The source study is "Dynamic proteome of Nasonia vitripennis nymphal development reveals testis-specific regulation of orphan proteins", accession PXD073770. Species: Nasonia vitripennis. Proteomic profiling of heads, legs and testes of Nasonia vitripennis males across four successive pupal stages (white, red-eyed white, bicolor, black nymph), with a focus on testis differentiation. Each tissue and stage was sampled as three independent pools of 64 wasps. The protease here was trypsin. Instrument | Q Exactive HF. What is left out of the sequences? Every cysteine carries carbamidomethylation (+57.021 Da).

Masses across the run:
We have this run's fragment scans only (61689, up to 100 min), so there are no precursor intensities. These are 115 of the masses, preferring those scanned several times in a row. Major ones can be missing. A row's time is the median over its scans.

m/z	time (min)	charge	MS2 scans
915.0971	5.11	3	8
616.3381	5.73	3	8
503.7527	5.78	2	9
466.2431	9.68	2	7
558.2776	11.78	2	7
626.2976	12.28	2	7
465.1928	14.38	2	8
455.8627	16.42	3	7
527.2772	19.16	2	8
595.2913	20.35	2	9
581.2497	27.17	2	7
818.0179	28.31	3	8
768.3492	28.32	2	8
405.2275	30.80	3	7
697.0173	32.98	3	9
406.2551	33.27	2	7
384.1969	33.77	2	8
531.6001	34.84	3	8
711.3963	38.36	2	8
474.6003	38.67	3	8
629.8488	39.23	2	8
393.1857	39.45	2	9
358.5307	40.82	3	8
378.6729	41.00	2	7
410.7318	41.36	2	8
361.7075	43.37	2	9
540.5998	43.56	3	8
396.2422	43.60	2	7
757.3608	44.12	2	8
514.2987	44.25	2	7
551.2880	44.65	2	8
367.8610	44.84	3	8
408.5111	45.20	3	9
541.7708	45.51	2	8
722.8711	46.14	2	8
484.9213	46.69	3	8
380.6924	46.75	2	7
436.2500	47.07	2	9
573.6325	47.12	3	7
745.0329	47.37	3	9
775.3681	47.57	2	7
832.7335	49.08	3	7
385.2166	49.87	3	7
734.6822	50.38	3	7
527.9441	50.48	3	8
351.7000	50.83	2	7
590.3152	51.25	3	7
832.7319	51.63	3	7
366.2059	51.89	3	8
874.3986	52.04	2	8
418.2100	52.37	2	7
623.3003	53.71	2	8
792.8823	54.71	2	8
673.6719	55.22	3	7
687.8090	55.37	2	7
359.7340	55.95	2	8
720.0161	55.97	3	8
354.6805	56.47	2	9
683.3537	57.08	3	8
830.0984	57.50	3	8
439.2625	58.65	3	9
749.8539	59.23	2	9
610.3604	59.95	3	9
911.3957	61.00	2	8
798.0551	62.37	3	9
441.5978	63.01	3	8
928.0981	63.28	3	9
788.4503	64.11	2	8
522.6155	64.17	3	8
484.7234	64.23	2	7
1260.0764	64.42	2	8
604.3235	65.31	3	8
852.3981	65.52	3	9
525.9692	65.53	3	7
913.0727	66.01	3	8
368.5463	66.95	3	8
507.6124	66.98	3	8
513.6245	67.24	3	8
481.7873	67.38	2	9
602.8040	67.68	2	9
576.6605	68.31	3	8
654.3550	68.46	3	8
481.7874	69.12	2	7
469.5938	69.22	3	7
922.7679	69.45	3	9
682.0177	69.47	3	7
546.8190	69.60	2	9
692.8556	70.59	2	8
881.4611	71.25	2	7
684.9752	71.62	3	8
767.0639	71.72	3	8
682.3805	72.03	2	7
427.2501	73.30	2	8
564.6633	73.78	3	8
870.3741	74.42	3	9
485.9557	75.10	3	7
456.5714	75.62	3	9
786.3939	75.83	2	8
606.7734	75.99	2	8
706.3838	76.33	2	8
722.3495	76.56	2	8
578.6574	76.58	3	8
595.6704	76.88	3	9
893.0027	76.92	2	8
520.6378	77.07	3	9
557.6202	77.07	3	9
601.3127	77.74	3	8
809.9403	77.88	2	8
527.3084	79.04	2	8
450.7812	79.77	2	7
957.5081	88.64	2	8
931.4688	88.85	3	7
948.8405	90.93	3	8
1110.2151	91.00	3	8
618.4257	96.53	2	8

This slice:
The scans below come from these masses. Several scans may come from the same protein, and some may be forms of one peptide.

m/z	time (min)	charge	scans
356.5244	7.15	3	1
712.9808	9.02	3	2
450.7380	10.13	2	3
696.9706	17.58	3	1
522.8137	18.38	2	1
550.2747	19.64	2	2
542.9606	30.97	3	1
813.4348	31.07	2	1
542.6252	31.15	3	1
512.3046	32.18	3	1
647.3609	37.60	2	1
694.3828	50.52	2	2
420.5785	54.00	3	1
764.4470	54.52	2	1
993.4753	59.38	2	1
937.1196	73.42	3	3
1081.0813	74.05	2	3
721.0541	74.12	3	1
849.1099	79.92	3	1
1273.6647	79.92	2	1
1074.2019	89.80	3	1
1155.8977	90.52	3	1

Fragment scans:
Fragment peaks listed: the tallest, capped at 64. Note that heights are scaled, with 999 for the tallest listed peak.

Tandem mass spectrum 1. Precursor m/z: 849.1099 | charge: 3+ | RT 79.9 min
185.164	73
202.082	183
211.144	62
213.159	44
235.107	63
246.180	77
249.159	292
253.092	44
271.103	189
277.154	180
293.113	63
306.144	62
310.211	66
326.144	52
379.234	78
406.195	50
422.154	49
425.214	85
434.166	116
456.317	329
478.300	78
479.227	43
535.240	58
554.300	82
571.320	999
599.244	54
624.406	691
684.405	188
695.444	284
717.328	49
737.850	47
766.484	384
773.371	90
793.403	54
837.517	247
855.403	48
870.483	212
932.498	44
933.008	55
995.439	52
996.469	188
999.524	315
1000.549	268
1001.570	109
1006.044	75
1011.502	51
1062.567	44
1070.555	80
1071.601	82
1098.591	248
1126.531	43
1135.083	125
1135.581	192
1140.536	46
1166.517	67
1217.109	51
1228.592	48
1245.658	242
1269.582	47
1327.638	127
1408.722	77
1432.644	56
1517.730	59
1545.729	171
Assignment: IYEEFASRPSFFAYAAAPAPIVK [secure, 99%]
Matched peaks: 185.164 is int IV-CO | 211.144 is int PI | 213.159 is int IV | 235.107 is int SF | 246.180 is y2 | 249.159 is a2 | 277.154 is b2 | 293.113 is int YE | 306.144 is int FAS | 310.211 is int PIV | 379.234 is int PAPI | 406.195 is b3 | 422.154 is int YEE | 456.317 is y4 | 478.300 is int PAPIV | 479.227 is int PSFF | 535.240 is b4 | 624.406 is y6 | 695.444 is y7 | 737.850 is b12++ | 766.484 is y8 | 773.371 is b13++ | 837.517 is y9 | 932.498 is y18++ | 933.008 is y18++ 13C | 996.469 is b8 | 1006.044 is y19++ | 1070.555 is y20++ | 1071.601 is y11 | 1135.083 is y21++ | 1135.581 is y21++ 13C | 1327.638 is b11 | 1517.730 is a13 | 1545.729 is b13
Probably co-isolated: NSSYFVEWIPNNVK (2+, m/z 848.92): 202.082 is b2 | 571.320 is y5 | 599.244 is b5 | 684.405 is y6 | 870.483 is y7 | 999.524 is y8 | 1098.591 is y9 | 1245.658 is y10 | 1408.722 is y11

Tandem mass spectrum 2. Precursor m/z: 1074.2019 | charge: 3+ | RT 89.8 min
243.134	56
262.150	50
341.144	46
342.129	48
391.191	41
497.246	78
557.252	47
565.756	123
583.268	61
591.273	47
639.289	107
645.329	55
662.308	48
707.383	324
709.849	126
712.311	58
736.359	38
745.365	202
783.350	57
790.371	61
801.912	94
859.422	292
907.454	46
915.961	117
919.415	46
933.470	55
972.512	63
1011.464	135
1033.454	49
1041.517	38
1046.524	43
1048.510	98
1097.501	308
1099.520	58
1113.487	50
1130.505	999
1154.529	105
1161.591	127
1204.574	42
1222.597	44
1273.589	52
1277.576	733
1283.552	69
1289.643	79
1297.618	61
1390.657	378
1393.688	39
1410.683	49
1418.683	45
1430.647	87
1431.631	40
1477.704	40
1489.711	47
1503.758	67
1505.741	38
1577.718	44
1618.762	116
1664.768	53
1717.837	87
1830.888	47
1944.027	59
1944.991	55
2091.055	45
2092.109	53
Assignment: RPDGAPLPEDLQEALDIIFPNEQAAEESR [secure, 99%]
Matched peaks: 262.150 is y2 | 341.144 is int PNE | 342.129 is int PED | 391.191 is y3 | 497.246 is b5 | 557.252 is y10-NH3++ | 565.756 is y10++ | 583.268 is int PEDLQ | 591.273 is y5 | 639.289 is y11++ | 645.329 is b12++ | 662.308 is y6 | 707.383 is b7 | 709.849 is b13++ | 712.311 is int PEDLQE | 736.359 is b14-H2O++ | 745.365 is b14++ | 790.371 is y7 | 801.912 is b15++ | 859.422 is b16++ | 907.454 is b17-NH3++ | 915.961 is b17++ | 919.415 is y8 | 933.470 is b9 | 972.512 is b18++ | 1033.454 is y9 | 1048.510 is b10 | 1113.487 is y10-NH3 | 1130.505 is y10 | 1161.591 is b11 | 1277.576 is y11 | 1289.643 is b12 | 1390.657 is y12 | 1418.683 is b13 | 1489.711 is b14 | 1503.758 is y13 | 1618.762 is y14 | 1717.837 is b16 | 1944.027 is b18 | 2091.055 is b19

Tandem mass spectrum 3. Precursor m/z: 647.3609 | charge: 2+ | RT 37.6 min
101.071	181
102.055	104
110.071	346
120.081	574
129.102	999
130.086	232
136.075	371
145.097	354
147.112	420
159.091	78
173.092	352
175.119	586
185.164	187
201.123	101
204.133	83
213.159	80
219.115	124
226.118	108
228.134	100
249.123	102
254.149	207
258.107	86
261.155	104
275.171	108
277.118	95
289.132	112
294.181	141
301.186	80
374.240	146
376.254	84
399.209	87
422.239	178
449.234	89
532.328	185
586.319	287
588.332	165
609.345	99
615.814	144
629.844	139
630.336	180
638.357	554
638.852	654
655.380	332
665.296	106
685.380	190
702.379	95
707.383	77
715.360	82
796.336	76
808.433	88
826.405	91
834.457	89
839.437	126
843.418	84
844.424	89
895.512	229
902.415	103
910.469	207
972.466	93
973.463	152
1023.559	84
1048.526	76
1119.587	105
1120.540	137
Assignment: QNRPIPQWVR [secure, 99%]
Matched peaks: 101.071 is a1 | 159.091 is W immonium | 175.119 is y1 | 399.209 is b3 | 609.345 is b5 | 638.357 is parent-H2O++ | 638.852 is parent-NH3++ | 685.380 is y5 | 834.457 is b7 | 895.512 is y7
Probably co-isolated: TAFEQEPDLNK (2+, m/z 646.31): 147.112 is y1 | 173.092 is b2 | 261.155 is y2 | 374.240 is y3 | 586.319 is y5 | 715.360 is y6 | 843.418 is y7 | 972.466 is y8

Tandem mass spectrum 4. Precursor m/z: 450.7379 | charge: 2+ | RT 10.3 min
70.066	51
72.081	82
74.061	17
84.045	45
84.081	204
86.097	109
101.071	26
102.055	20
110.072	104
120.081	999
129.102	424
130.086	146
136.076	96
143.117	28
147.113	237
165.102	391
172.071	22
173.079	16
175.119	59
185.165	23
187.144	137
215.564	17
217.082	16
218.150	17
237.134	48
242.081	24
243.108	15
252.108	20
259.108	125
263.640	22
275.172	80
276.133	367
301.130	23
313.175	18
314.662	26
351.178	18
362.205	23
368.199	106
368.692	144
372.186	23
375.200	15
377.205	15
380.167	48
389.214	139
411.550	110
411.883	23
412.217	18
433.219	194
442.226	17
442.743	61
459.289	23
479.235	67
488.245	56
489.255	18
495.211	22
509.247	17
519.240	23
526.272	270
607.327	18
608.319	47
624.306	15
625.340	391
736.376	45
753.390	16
Assignment: FQVHNGAK [secure, 99%]
Matched peaks: 72.081 is V immonium | 84.045 is Q-NH3 immonium | 84.081 is K-NH3 immonium | 101.071 is Q immonium | 110.072 is H immonium | 120.081 is F immonium | 129.102 is y1-H2O | 130.086 is y1-NH3 | 147.113 is y1 | 172.071 is int NG | 218.150 is y2 | 237.134 is int VH | 243.108 is int NGA | 252.108 is int HN | 259.108 is b2-NH3 | 263.640 is y5++ | 275.172 is y3 | 276.133 is b2 | 313.175 is y6++ | 351.178 is int VHN | 368.692 is y7-NH3++ | 372.186 is y4-NH3 | 375.200 is b3 | 377.205 is y7++ | 380.167 is int HNGA | 389.214 is y4 | 442.226 is parent-NH3++ | 479.235 is int QVHN | 509.247 is y5-NH3 | 526.272 is y5 | 608.319 is y6-NH3 | 625.340 is y6 | 736.376 is y7-NH3

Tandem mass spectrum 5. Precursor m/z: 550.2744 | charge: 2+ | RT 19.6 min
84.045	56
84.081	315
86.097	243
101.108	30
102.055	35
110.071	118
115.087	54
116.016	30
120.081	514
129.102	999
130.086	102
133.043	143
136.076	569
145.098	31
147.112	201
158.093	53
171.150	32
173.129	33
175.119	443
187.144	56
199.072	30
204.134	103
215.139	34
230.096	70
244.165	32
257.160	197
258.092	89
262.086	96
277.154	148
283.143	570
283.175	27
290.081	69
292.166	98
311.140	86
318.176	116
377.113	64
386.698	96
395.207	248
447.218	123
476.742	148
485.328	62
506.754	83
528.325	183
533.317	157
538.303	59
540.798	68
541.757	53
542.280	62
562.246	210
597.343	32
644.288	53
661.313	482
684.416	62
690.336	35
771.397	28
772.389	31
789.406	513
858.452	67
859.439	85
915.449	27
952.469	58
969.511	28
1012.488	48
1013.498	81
Assignment: FYKVDENGK [secure, 99%]
Matched peaks: 84.045 is E-H2O immonium | 84.081 is K-NH3 immonium | 101.108 is K immonium | 102.055 is E immonium | 120.081 is F immonium | 129.102 is y1-H2O | 130.086 is y1-NH3 | 136.076 is Y immonium | 147.112 is y1 | 204.134 is y2 | 283.143 is a2 | 292.166 is int YK | 311.140 is b2 | 318.176 is y3 | 386.698 is y7-NH3++ | 395.207 is y7++ | 447.218 is y4 | 476.742 is y8++ | 538.303 is b4 | 541.757 is parent-NH3++ | 562.246 is y5 | 644.288 is y6-NH3 | 661.313 is y6 | 771.397 is y7-H2O | 772.389 is y7-NH3 | 789.406 is y7 | 952.469 is y8

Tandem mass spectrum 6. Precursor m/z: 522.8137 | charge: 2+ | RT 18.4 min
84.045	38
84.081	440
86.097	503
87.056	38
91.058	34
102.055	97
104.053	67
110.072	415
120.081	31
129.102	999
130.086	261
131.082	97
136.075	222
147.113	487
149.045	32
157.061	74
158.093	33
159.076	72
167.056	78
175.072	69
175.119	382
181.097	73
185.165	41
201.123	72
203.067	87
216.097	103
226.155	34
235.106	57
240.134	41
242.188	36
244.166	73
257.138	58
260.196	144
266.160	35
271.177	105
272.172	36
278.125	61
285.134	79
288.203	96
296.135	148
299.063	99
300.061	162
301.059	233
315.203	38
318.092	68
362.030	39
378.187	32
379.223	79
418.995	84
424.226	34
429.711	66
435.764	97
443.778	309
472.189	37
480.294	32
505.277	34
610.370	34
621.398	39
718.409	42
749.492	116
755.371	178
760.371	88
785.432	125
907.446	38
Assignment: SAHKTFIIK [secure, 99%]
Matched peaks: 84.081 is K-NH3 immonium | 86.097 is L/I immonium | 110.072 is H immonium | 120.081 is F immonium | 129.102 is y1-H2O | 130.086 is y1-NH3 | 131.082 is a2 | 147.113 is y1 | 159.076 is b2 | 242.188 is y2-H2O | 260.196 is y2 | 278.125 is b3-H2O | 296.135 is b3 | 424.226 is b4 | 443.778 is y7++ | 621.398 is y5 | 749.492 is y6 | 785.432 is b7

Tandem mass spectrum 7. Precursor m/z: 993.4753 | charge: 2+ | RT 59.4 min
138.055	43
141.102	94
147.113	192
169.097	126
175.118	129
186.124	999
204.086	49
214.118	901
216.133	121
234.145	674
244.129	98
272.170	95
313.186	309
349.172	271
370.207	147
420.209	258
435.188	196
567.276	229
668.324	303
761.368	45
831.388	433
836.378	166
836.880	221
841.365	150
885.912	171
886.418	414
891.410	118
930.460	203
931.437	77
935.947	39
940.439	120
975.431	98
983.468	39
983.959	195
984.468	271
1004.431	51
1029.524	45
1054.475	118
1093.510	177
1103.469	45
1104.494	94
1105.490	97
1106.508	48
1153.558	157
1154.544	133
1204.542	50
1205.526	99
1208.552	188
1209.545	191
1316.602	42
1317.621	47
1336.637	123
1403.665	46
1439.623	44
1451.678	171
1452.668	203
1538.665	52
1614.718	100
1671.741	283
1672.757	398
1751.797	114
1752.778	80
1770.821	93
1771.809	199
Assignment: no peptide assigned
Seems to contain ions of: NVVGYDKDYVYTFADSK (2+, m/z 992.47): 147.113 is y1 | 214.118 is b2 | 234.145 is y2 | 313.186 is b3 | 349.172 is y3 | 370.207 is b4 | 420.209 is y4 | 567.276 is y5 | 668.324 is y6 | 831.388 is y7 | 930.460 is y8 | 1153.558 is b10 | 1208.552 is y10 | 1336.637 is y11 | 1451.678 is y12 | 1770.821 is y15

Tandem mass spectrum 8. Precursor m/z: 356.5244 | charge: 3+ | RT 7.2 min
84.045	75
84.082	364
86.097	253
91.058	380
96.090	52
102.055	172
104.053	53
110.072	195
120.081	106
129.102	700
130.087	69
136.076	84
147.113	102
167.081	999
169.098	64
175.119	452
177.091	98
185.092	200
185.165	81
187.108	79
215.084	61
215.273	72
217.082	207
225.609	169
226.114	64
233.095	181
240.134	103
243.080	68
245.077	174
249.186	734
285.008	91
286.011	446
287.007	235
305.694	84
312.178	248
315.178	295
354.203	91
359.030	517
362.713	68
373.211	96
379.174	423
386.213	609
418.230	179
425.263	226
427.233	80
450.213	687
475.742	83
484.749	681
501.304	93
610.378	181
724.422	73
Assignment: VDENGKIHR [secure, 99%]
Matched peaks: 84.045 is E-H2O immonium | 84.082 is K-NH3 immonium | 86.097 is L/I immonium | 102.055 is E immonium | 110.072 is H immonium | 175.119 is y1 | 187.108 is a2 | 305.694 is y5++ | 312.178 is y2 | 354.203 is y6-NH3++ | 362.713 is y6++ | 418.230 is y7-H2O++ | 425.263 is y3 | 427.233 is y7++ | 475.742 is y8-H2O++ | 484.749 is y8++ | 610.378 is y5 | 724.422 is y6

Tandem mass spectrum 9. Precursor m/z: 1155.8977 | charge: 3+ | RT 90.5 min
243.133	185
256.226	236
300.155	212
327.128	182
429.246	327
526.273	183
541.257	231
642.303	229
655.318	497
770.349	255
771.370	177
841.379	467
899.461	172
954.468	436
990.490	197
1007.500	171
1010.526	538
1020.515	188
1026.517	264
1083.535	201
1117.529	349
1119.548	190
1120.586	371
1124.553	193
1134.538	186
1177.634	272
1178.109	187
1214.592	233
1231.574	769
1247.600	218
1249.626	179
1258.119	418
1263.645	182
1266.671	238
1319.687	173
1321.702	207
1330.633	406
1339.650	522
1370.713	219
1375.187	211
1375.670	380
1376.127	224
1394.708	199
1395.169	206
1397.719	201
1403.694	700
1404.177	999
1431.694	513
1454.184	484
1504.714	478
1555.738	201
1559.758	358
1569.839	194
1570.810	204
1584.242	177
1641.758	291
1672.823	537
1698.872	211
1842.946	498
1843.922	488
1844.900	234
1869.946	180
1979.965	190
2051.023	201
Assignment: ALDGTTTGAYSYVDAHGILQTVNYIADEFGFR [probable, 90%]
Matched peaks: 300.155 is b3 | 526.273 is y4 | 541.257 is b6-H2O | 642.303 is b7-H2O | 655.318 is y5 | 770.349 is y6 | 771.370 is y13-H2O++ | 841.379 is y7 | 954.468 is y8 | 990.490 is y17++ | 1083.535 is y19++ | 1117.529 is y9 | 1124.553 is y20-NH3++ | 1214.592 is y21++ | 1231.574 is y10 | 1247.600 is b24-H2O++ | 1249.626 is y22-NH3++ | 1258.119 is y22++ | 1330.633 is y11 | 1339.650 is y23++ | 1375.187 is y24++ | 1395.169 is y25-NH3++ | 1403.694 is y25++ | 1431.694 is y12 | 1454.184 is y26++ | 1504.714 is y27++ | 1559.758 is y13 | 1672.823 is y14 | 1842.946 is y16 | 1979.965 is y17 | 2051.023 is y18

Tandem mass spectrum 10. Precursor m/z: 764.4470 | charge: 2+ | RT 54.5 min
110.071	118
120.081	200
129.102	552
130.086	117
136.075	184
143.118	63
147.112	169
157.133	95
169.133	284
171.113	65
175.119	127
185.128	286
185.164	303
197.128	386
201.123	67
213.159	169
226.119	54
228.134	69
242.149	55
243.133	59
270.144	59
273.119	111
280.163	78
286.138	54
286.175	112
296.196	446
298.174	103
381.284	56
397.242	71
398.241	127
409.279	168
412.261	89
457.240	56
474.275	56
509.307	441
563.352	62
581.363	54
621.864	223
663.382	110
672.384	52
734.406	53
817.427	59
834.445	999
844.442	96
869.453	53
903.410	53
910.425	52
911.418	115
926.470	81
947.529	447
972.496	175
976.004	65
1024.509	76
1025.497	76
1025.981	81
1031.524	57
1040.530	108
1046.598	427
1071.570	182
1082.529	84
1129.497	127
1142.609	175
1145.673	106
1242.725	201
Assignment: LATPVVLPNNPPPAK [secure, 99%]
Matched peaks: 129.102 is y1-H2O | 130.086 is y1-NH3 | 147.112 is y1 | 157.133 is a2 | 169.133 is int PV-CO | 185.128 is b2 | 185.164 is int VL-CO | 197.128 is int PV | 201.123 is y2-NH3 | 213.159 is int VL | 270.144 is int ATP | 286.175 is b3 | 296.196 is int PVV | 298.174 is y3-NH3 | 397.242 is int TPVV | 409.279 is int PVVL | 412.261 is y4 | 474.275 is y9++ | 509.307 is y5 | 563.352 is b6-H2O | 581.363 is b6 | 621.864 is y12++ | 663.382 is y13-H2O++ | 672.384 is y13++ | 817.427 is y8-NH3 | 834.445 is y8 | 947.529 is y9 | 1046.598 is y10 | 1145.673 is y11 | 1242.725 is y12

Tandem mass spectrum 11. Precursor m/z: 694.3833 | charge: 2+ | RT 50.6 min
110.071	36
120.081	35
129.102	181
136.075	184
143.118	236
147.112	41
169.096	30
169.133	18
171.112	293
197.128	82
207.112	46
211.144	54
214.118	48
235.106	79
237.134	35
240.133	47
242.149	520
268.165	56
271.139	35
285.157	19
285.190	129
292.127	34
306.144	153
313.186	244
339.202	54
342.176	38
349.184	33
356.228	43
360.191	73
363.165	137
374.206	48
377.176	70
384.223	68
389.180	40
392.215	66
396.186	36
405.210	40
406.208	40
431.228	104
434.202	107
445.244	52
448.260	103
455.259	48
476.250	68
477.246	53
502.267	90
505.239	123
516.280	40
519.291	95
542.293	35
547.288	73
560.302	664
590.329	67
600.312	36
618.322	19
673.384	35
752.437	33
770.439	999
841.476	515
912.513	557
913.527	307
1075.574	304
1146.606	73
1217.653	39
Assignment: GIAAYAAPLPASSAK [secure, 99%]
Matched peaks: 129.102 is y1-H2O | 136.075 is Y immonium | 143.118 is a2 | 147.112 is y1 | 169.096 is int AP | 171.112 is b2 | 207.112 is int AY-CO | 211.144 is int PL | 235.106 is int AY | 240.133 is int AAP | 242.149 is b3 | 285.190 is a4 | 306.144 is int AAY | 313.186 is b4 | 374.206 is y4-H2O | 392.215 is y4 | 445.244 is y5-H2O | 476.250 is b5 | 519.291 is a6 | 542.293 is y6-H2O | 547.288 is b6 | 560.302 is y6 | 590.329 is a7 | 600.312 is b7-H2O | 618.322 is b7 | 673.384 is y7 | 770.439 is y8 | 841.476 is y9 | 912.513 is y10 | 1075.574 is y11 | 1146.606 is y12 | 1217.653 is y13

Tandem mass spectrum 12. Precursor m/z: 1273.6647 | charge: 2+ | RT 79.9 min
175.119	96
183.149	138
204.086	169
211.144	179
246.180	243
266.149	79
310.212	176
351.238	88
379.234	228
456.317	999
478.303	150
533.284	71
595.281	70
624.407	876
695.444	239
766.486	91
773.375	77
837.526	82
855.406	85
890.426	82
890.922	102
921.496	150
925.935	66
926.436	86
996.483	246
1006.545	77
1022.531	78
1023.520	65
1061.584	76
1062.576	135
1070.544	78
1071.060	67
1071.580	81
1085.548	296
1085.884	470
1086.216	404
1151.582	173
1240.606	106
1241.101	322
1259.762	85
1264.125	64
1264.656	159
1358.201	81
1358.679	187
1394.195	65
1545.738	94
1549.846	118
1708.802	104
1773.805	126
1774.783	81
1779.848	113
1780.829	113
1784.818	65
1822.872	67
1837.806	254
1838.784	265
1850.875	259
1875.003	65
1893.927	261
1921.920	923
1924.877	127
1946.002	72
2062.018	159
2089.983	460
Assignment: IYEEFASRPSFFAYAAAPAPIVK picked at isotope +1 [probable, 90%]
Matched peaks: 183.149 is int PI-CO | 211.144 is int PI | 246.180 is y2 | 266.149 is int PAP | 310.212 is int PIV | 379.234 is int PAPI | 456.317 is y4 | 478.303 is int PAPIV | 624.407 is y6 | 695.444 is y7 | 766.486 is y8 | 773.375 is b13++ | 837.526 is y9 | 890.426 is b15++ | 890.922 is b15++ 13C | 925.935 is b16++ | 926.436 is b16++ 13C | 996.483 is b8 | 1070.544 is y20++ | 1264.656 is parent-NH3++ | 1545.738 is b13 | 1549.846 is y15 | 1708.802 is b14 | 1779.848 is b15 | 1822.872 is a16 | 1850.875 is b16 | 1893.927 is a17 | 1921.920 is b17 | 2062.018 is a19 | 2089.983 is b19

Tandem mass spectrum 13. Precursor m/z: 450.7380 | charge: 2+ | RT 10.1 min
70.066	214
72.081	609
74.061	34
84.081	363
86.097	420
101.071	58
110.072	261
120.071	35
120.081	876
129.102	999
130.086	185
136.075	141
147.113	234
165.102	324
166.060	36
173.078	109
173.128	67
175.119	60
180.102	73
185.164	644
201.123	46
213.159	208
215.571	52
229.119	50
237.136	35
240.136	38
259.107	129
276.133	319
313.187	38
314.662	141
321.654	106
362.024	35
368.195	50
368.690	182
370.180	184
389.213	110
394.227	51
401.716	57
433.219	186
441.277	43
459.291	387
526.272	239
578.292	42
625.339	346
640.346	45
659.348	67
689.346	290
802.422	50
The same precursor as scan 4 and at about the same time. The peaks in common include scan 4's b2, y1, y4, y5 and y6.
Assignment: FQVHNGAK [secure, 98%]
Matched peaks: 72.081 is V immonium | 84.081 is K-NH3 immonium | 101.071 is Q immonium | 110.072 is H immonium | 120.081 is F immonium | 129.102 is y1-H2O | 130.086 is y1-NH3 | 147.113 is y1 | 201.123 is y2-NH3 | 259.107 is b2-NH3 | 276.133 is b2 | 368.690 is y7-NH3++ | 389.213 is y4 | 526.272 is y5 | 625.339 is y6

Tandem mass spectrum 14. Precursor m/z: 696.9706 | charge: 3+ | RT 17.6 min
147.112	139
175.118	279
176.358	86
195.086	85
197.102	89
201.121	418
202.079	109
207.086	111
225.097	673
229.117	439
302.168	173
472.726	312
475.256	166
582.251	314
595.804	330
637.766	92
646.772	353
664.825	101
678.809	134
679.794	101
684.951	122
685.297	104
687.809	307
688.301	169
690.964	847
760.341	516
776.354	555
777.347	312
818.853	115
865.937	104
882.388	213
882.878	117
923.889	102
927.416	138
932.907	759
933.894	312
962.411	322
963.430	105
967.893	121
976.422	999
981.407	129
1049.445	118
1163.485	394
Assignment: HSTEDFANNEPEDRNSAR [probable, 90%]
Matched peaks: 175.118 is y1 | 197.102 is a2 | 207.086 is b2-H2O | 225.097 is b2 | 302.168 is y5++ | 472.726 is y8++ | 690.964 is parent-H2O+++ | 760.341 is y13++ | 882.388 is y15++ | 923.889 is y16-H2O++ | 927.416 is y8-NH3 | 932.907 is y16++ | 967.893 is y17-NH3++ | 976.422 is y17++

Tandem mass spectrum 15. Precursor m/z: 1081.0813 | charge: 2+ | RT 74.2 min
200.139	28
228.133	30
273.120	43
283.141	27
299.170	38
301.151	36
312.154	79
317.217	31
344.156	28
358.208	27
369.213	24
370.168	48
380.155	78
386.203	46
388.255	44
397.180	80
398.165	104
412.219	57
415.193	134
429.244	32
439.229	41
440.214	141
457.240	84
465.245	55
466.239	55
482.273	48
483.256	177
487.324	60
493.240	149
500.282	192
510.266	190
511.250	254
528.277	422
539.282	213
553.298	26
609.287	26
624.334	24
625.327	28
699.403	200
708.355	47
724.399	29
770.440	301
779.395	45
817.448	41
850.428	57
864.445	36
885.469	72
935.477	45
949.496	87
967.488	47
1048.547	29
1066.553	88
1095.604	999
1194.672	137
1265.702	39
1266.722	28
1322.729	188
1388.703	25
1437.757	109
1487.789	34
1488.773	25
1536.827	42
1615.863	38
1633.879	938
Assignment: AAGTNIPVDGAVPLDAPDVAAVK [secure, 99%]
Matched peaks: 200.139 is int NI-CO | 228.133 is int NI | 273.120 is int GTN | 283.141 is b4-H2O | 301.151 is b4 | 312.154 is int PVD | 317.217 is y3 | 344.156 is int AGTN | 386.203 is int GTNI | 388.255 is y4 | 397.180 is b5-H2O | 398.165 is b5-NH3 | 415.193 is b5 | 440.214 is int PVDGA | 487.324 is y5 | 500.282 is a6 | 510.266 is b6-H2O | 511.250 is b6-NH3 | 528.277 is b6 | 539.282 is int PVDGAV | 553.298 is int PDVAAV | 609.287 is int PLDAPD | 625.327 is b7 | 699.403 is y7 | 724.399 is b8 | 770.440 is y8 | 817.448 is y17++ | 885.469 is y9 | 967.488 is b11 | 1048.547 is b12-H2O | 1066.553 is b12 | 1095.604 is y11 | 1194.672 is y12 | 1265.702 is y13 | 1322.729 is y14 | 1437.757 is y15 | 1536.827 is y16 | 1615.863 is y17-H2O | 1633.879 is y17

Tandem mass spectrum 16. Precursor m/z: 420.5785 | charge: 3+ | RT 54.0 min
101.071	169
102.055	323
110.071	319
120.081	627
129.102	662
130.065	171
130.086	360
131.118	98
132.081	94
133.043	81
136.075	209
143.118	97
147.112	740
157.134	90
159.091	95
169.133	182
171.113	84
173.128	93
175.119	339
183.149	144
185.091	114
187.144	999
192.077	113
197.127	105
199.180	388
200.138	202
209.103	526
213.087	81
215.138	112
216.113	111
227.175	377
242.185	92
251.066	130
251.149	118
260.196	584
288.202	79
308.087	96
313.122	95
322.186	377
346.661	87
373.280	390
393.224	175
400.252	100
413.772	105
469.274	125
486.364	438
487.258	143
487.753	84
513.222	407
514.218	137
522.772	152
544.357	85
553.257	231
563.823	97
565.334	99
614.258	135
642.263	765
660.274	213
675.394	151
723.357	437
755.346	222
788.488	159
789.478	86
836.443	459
Assignment: no peptide assigned

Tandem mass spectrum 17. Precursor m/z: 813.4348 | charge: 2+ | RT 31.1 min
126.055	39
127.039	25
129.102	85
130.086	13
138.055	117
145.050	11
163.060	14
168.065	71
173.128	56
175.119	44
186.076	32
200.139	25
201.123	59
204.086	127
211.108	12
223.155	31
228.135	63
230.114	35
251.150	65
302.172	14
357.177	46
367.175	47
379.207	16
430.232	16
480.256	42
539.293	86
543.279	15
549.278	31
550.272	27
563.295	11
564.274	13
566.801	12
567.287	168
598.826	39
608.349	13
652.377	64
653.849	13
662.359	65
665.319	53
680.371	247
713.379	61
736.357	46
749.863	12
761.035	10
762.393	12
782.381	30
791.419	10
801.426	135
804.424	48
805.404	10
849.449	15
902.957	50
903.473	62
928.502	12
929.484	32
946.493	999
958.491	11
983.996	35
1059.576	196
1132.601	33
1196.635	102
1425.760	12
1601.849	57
Assignment: TVTQHLPLATSSQSR [secure, 99%]
Matched peaks: 173.128 is a2 | 175.119 is y1 | 201.123 is b2 | 223.155 is int HL-CO | 230.114 is int TQ | 251.150 is int HL | 302.172 is b3 | 367.175 is int TQH | 379.207 is int QHL | 430.232 is b4 | 480.256 is int TQHL | 539.293 is a5 | 549.278 is b5-H2O | 564.274 is y5 | 566.801 is b11-NH3++ | 567.287 is b5 | 598.826 is y11++ | 652.377 is a6 | 653.849 is y12-H2O++ | 662.359 is b6-H2O | 665.319 is y6 | 680.371 is b6 | 713.379 is y13++ | 736.357 is y7 | 804.424 is parent-H2O++ | 849.449 is y8 | 946.493 is y9 | 1059.576 is y10 | 1132.601 is b11-NH3 | 1196.635 is y11

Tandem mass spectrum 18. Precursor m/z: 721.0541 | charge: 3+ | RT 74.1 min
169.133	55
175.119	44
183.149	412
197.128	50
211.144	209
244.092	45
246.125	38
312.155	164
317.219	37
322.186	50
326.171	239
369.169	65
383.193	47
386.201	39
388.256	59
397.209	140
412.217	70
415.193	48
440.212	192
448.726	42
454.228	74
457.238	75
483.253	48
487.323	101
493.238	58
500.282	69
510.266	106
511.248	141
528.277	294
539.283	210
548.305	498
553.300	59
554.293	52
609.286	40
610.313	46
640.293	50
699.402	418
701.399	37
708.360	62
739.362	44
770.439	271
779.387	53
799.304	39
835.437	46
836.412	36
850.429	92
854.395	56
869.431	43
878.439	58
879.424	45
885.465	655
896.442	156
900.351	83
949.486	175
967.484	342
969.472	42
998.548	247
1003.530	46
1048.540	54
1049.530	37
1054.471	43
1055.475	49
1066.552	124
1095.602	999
The same neutral mass as scan 15, at another charge and at about the same time. Recurring here: scan 15's b12, y3, y4, y5, y7, y8, y9 and y11.
Assignment: AAGTNIPVDGAVPLDAPDVAAVK [secure, 99%]
Matched peaks: 169.133 is int PV-CO | 183.149 is int IP-CO | 197.128 is int PV | 211.144 is int IP | 244.092 is int DGA | 312.155 is int PVD | 317.219 is y3 | 326.171 is int PLD | 383.193 is int APDV | 386.201 is int GTNI | 388.256 is y4 | 397.209 is int PLDA | 415.193 is b5 | 440.212 is int PVDGA | 454.228 is int PDVAA | 487.323 is y5 | 500.282 is a6 | 510.266 is b6-H2O | 511.248 is b6-NH3 | 528.277 is b6 | 539.283 is int PVDGAV | 548.305 is y11++ | 553.300 is int PDVAAV | 609.286 is int PLDAPD | 699.402 is y7 | 770.439 is y8 | 878.439 is b10-H2O | 879.424 is b10-NH3 | 885.465 is y9 | 896.442 is b10 | 967.484 is b11 | 998.548 is y10 | 1048.540 is b12-H2O | 1049.530 is b12-NH3 | 1066.552 is b12 | 1095.602 is y11

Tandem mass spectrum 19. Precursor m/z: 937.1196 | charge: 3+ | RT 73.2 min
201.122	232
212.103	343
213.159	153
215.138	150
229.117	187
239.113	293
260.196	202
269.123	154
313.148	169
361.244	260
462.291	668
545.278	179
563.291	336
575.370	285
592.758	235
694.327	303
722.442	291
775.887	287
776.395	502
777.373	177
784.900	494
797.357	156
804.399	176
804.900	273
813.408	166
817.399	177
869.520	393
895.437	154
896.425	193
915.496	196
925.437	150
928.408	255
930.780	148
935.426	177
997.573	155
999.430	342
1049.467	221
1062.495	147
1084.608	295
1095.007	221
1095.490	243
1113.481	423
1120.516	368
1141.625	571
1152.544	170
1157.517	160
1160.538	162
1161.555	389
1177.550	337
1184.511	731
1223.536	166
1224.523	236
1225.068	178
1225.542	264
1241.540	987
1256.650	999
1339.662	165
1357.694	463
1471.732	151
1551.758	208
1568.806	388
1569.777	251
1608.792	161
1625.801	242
Assignment: unidentified

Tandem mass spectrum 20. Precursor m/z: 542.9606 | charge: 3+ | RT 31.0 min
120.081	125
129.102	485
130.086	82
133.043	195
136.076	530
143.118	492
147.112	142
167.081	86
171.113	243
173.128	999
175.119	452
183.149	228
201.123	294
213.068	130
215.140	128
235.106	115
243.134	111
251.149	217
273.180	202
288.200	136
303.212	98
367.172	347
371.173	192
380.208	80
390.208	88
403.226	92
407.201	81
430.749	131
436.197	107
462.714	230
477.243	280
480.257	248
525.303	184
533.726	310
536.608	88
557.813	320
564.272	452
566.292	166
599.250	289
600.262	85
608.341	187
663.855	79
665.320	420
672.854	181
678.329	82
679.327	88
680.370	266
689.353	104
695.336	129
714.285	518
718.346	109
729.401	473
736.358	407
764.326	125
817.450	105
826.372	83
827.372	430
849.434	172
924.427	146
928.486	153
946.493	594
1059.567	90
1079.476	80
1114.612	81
Assignment: TVTQHLPLATSSQSR picked at isotope +1 [secure, 99%]
Matched peaks: 173.128 is a2 | 175.119 is y1 | 201.123 is b2 | 367.172 is int TQH | 380.208 is b7-H2O++ | 390.208 is y3 | 477.243 is y4 | 480.257 is int TQHL | 564.272 is y5 | 665.320 is y6 | 680.370 is b6 | 718.346 is y7-H2O | 736.358 is y7 | 849.434 is y8 | 928.486 is y9-H2O | 946.493 is y9 | 1059.567 is y10

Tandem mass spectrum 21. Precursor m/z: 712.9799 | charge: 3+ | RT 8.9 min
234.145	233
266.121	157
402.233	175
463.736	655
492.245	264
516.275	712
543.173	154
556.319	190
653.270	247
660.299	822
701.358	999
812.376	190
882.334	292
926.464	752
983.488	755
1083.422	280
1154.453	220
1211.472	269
Assignment: HQSGGGENDGSGAGPQGQGGPASK [probable, 90%]
Matched peaks: 234.145 is y2 | 266.121 is b2 | 402.233 is y4 | 463.736 is y10++ | 492.245 is y11++ | 516.275 is y6 | 653.270 is b7 | 701.358 is y8 | 812.376 is y9-NH3 | 882.334 is b9 | 926.464 is y10 | 983.488 is y11 | 1083.422 is b12 | 1154.453 is b13 | 1211.472 is b14

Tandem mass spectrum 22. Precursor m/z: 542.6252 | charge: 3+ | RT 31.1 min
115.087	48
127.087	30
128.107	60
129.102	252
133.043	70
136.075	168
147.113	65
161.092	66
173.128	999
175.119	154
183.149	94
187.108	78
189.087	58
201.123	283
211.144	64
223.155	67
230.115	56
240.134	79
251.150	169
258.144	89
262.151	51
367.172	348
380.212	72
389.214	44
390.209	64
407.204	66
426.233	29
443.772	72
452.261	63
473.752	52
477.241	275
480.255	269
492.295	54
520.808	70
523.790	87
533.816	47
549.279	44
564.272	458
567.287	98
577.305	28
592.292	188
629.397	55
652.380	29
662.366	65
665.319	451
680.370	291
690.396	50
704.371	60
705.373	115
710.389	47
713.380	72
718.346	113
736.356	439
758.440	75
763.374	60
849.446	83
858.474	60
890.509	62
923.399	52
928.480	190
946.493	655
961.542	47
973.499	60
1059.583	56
Same neutral mass as scan 17, in a different charge state and at about the same time. Shared peaks include that scan's y1, y5, y6, y7, y8, y9, y10 and y13++.
Assignment: TVTQHLPLATSSQSR [secure, 99%]
Matched peaks: 161.092 is int TS-CO | 173.128 is a2 | 175.119 is y1 | 183.149 is int LP-CO | 189.087 is int TS | 201.123 is b2 | 211.144 is int LP | 223.155 is int HL-CO | 230.115 is int TQ | 251.150 is int HL | 262.151 is y2 | 367.172 is int TQH | 380.212 is b7-H2O++ | 389.214 is b7++ | 390.209 is y3 | 473.752 is y9++ | 477.241 is y4 | 480.255 is int TQHL | 549.279 is b5-H2O | 564.272 is y5 | 567.287 is b5 | 652.380 is a6 | 662.366 is b6-H2O | 665.319 is y6 | 680.370 is b6 | 704.371 is y13-H2O++ | 713.380 is y13++ | 718.346 is y7-H2O | 736.356 is y7 | 849.446 is y8 | 890.509 is b8 | 928.480 is y9-H2O | 946.493 is y9 | 961.542 is b9 | 1059.583 is y10

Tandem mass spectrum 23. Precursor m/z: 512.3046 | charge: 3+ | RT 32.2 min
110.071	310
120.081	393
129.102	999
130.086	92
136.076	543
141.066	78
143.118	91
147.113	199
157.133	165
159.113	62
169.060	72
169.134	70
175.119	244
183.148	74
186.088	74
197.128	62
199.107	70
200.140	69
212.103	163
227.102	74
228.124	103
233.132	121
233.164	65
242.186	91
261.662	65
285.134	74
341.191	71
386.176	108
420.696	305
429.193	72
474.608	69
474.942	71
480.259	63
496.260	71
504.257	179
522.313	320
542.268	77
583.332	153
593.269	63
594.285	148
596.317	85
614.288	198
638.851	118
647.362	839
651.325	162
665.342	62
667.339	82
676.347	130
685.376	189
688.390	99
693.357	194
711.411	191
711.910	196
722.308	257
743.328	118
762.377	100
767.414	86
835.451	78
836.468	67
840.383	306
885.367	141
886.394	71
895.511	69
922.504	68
Compared with scan 3, this peptide measures about 241.18 Da heavier. Shared peaks include that scan's y1, y5 and y7.
Assignment: LKQNRPIPQWVR [secure, 99%]
Matched peaks: 175.119 is y1 | 242.186 is b2 | 474.608 is y11+++ | 474.942 is y11+++ 13C | 583.332 is y9++ | 638.851 is y10-NH3++ | 647.362 is y10++ | 685.376 is y5 | 711.411 is y11++ | 711.910 is y11++ 13C | 895.511 is y7

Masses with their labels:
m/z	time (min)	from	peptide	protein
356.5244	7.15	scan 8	VDENGKIHR	Ubiquitin-ribosomal protein eS31 fusion protein (A0A7M7QT56)
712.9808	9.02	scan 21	HQSGGGENDGSGAGPQGQGGPASK	Striatin N-terminal domain-containing protein (A0A7M7LUL4)
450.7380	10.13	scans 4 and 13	FQVHNGAK	Cuticle protein 6 (A0A7M7HD28)
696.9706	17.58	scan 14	HSTEDFANNEPEDRNSAR	U1-type domain-containing protein (A0A7M7G4I0)
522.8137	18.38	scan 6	SAHKTFIIK	Large ribosomal subunit protein eL39 (A0A7M6W8A8)
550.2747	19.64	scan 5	FYKVDENGK	Ubiquitin-ribosomal protein eS31 fusion protein (A0A7M7QT56)
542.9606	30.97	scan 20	TVTQHLPLATSSQSR picked at isotope +1	Cuticle protein 6 (A0A7M7HD28)
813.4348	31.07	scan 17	TVTQHLPLATSSQSR	Cuticle protein 6 (A0A7M7HD28)
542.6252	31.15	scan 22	TVTQHLPLATSSQSR	Cuticle protein 6 (A0A7M7HD28)
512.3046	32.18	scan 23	LKQNRPIPQWVR	Large ribosomal subunit protein eL39 (A0A7M6W8A8)
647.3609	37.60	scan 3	QNRPIPQWVR	Large ribosomal subunit protein eL39 (A0A7M6W8A8)
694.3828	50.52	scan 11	GIAAYAAPLPASSAK	Cuticle protein 6 (A0A7M7HD28)
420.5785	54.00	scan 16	unknown	-
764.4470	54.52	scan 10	LATPVVLPNNPPPAK	U1-type domain-containing protein (A0A7M7G4I0)
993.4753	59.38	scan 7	unknown	-
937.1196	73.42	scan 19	unknown	-
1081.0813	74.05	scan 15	AAGTNIPVDGAVPLDAPDVAAVK	Cuticle protein 6 (A0A7M7HD28)
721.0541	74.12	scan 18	AAGTNIPVDGAVPLDAPDVAAVK	Cuticle protein 6 (A0A7M7HD28)
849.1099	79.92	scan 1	IYEEFASRPSFFAYAAAPAPIVK	Cuticle protein 6 (A0A7M7HD28)
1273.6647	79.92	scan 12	IYEEFASRPSFFAYAAAPAPIVK picked at isotope +1	Cuticle protein 6 (A0A7M7HD28)
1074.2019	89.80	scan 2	RPDGAPLPEDLQEALDIIFPNEQAAEESR	U1-type domain-containing protein (A0A7M7G4I0)
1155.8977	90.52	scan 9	ALDGTTTGAYSYVDAHGILQTVNYIADEFGFR	Cuticle protein 6 (A0A7M7HD28)

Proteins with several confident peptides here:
- Scans 1, 4, 9, 11, 12, 13, 15, 17, 18, 20 and 22: 6 peptides of Cuticle protein 6 (103316959, A0A7M7HD28). These scans cover residues 57-111 and 187-247 of its 334 residues.
- Scans 2, 10 and 14: 3 peptides of U1-type domain-containing protein (A0A7M7G4I0). These scans cover residues 574-591, 859-873 and 1022-1050 of its 1119 residues.
- Scans 3, 6 and 23: 3 peptides of Large ribosomal subunit protein eL39 (100118188, A0A7M6W8A8). These scans cover residues 2-10 and 17-28 of its 51 residues.
- Scans 5 and 8: 2 peptides of Ubiquitin-ribosomal protein eS31 fusion protein (100115365, A0A7M7QT56). These scans cover residues 105-116 of its 156 residues.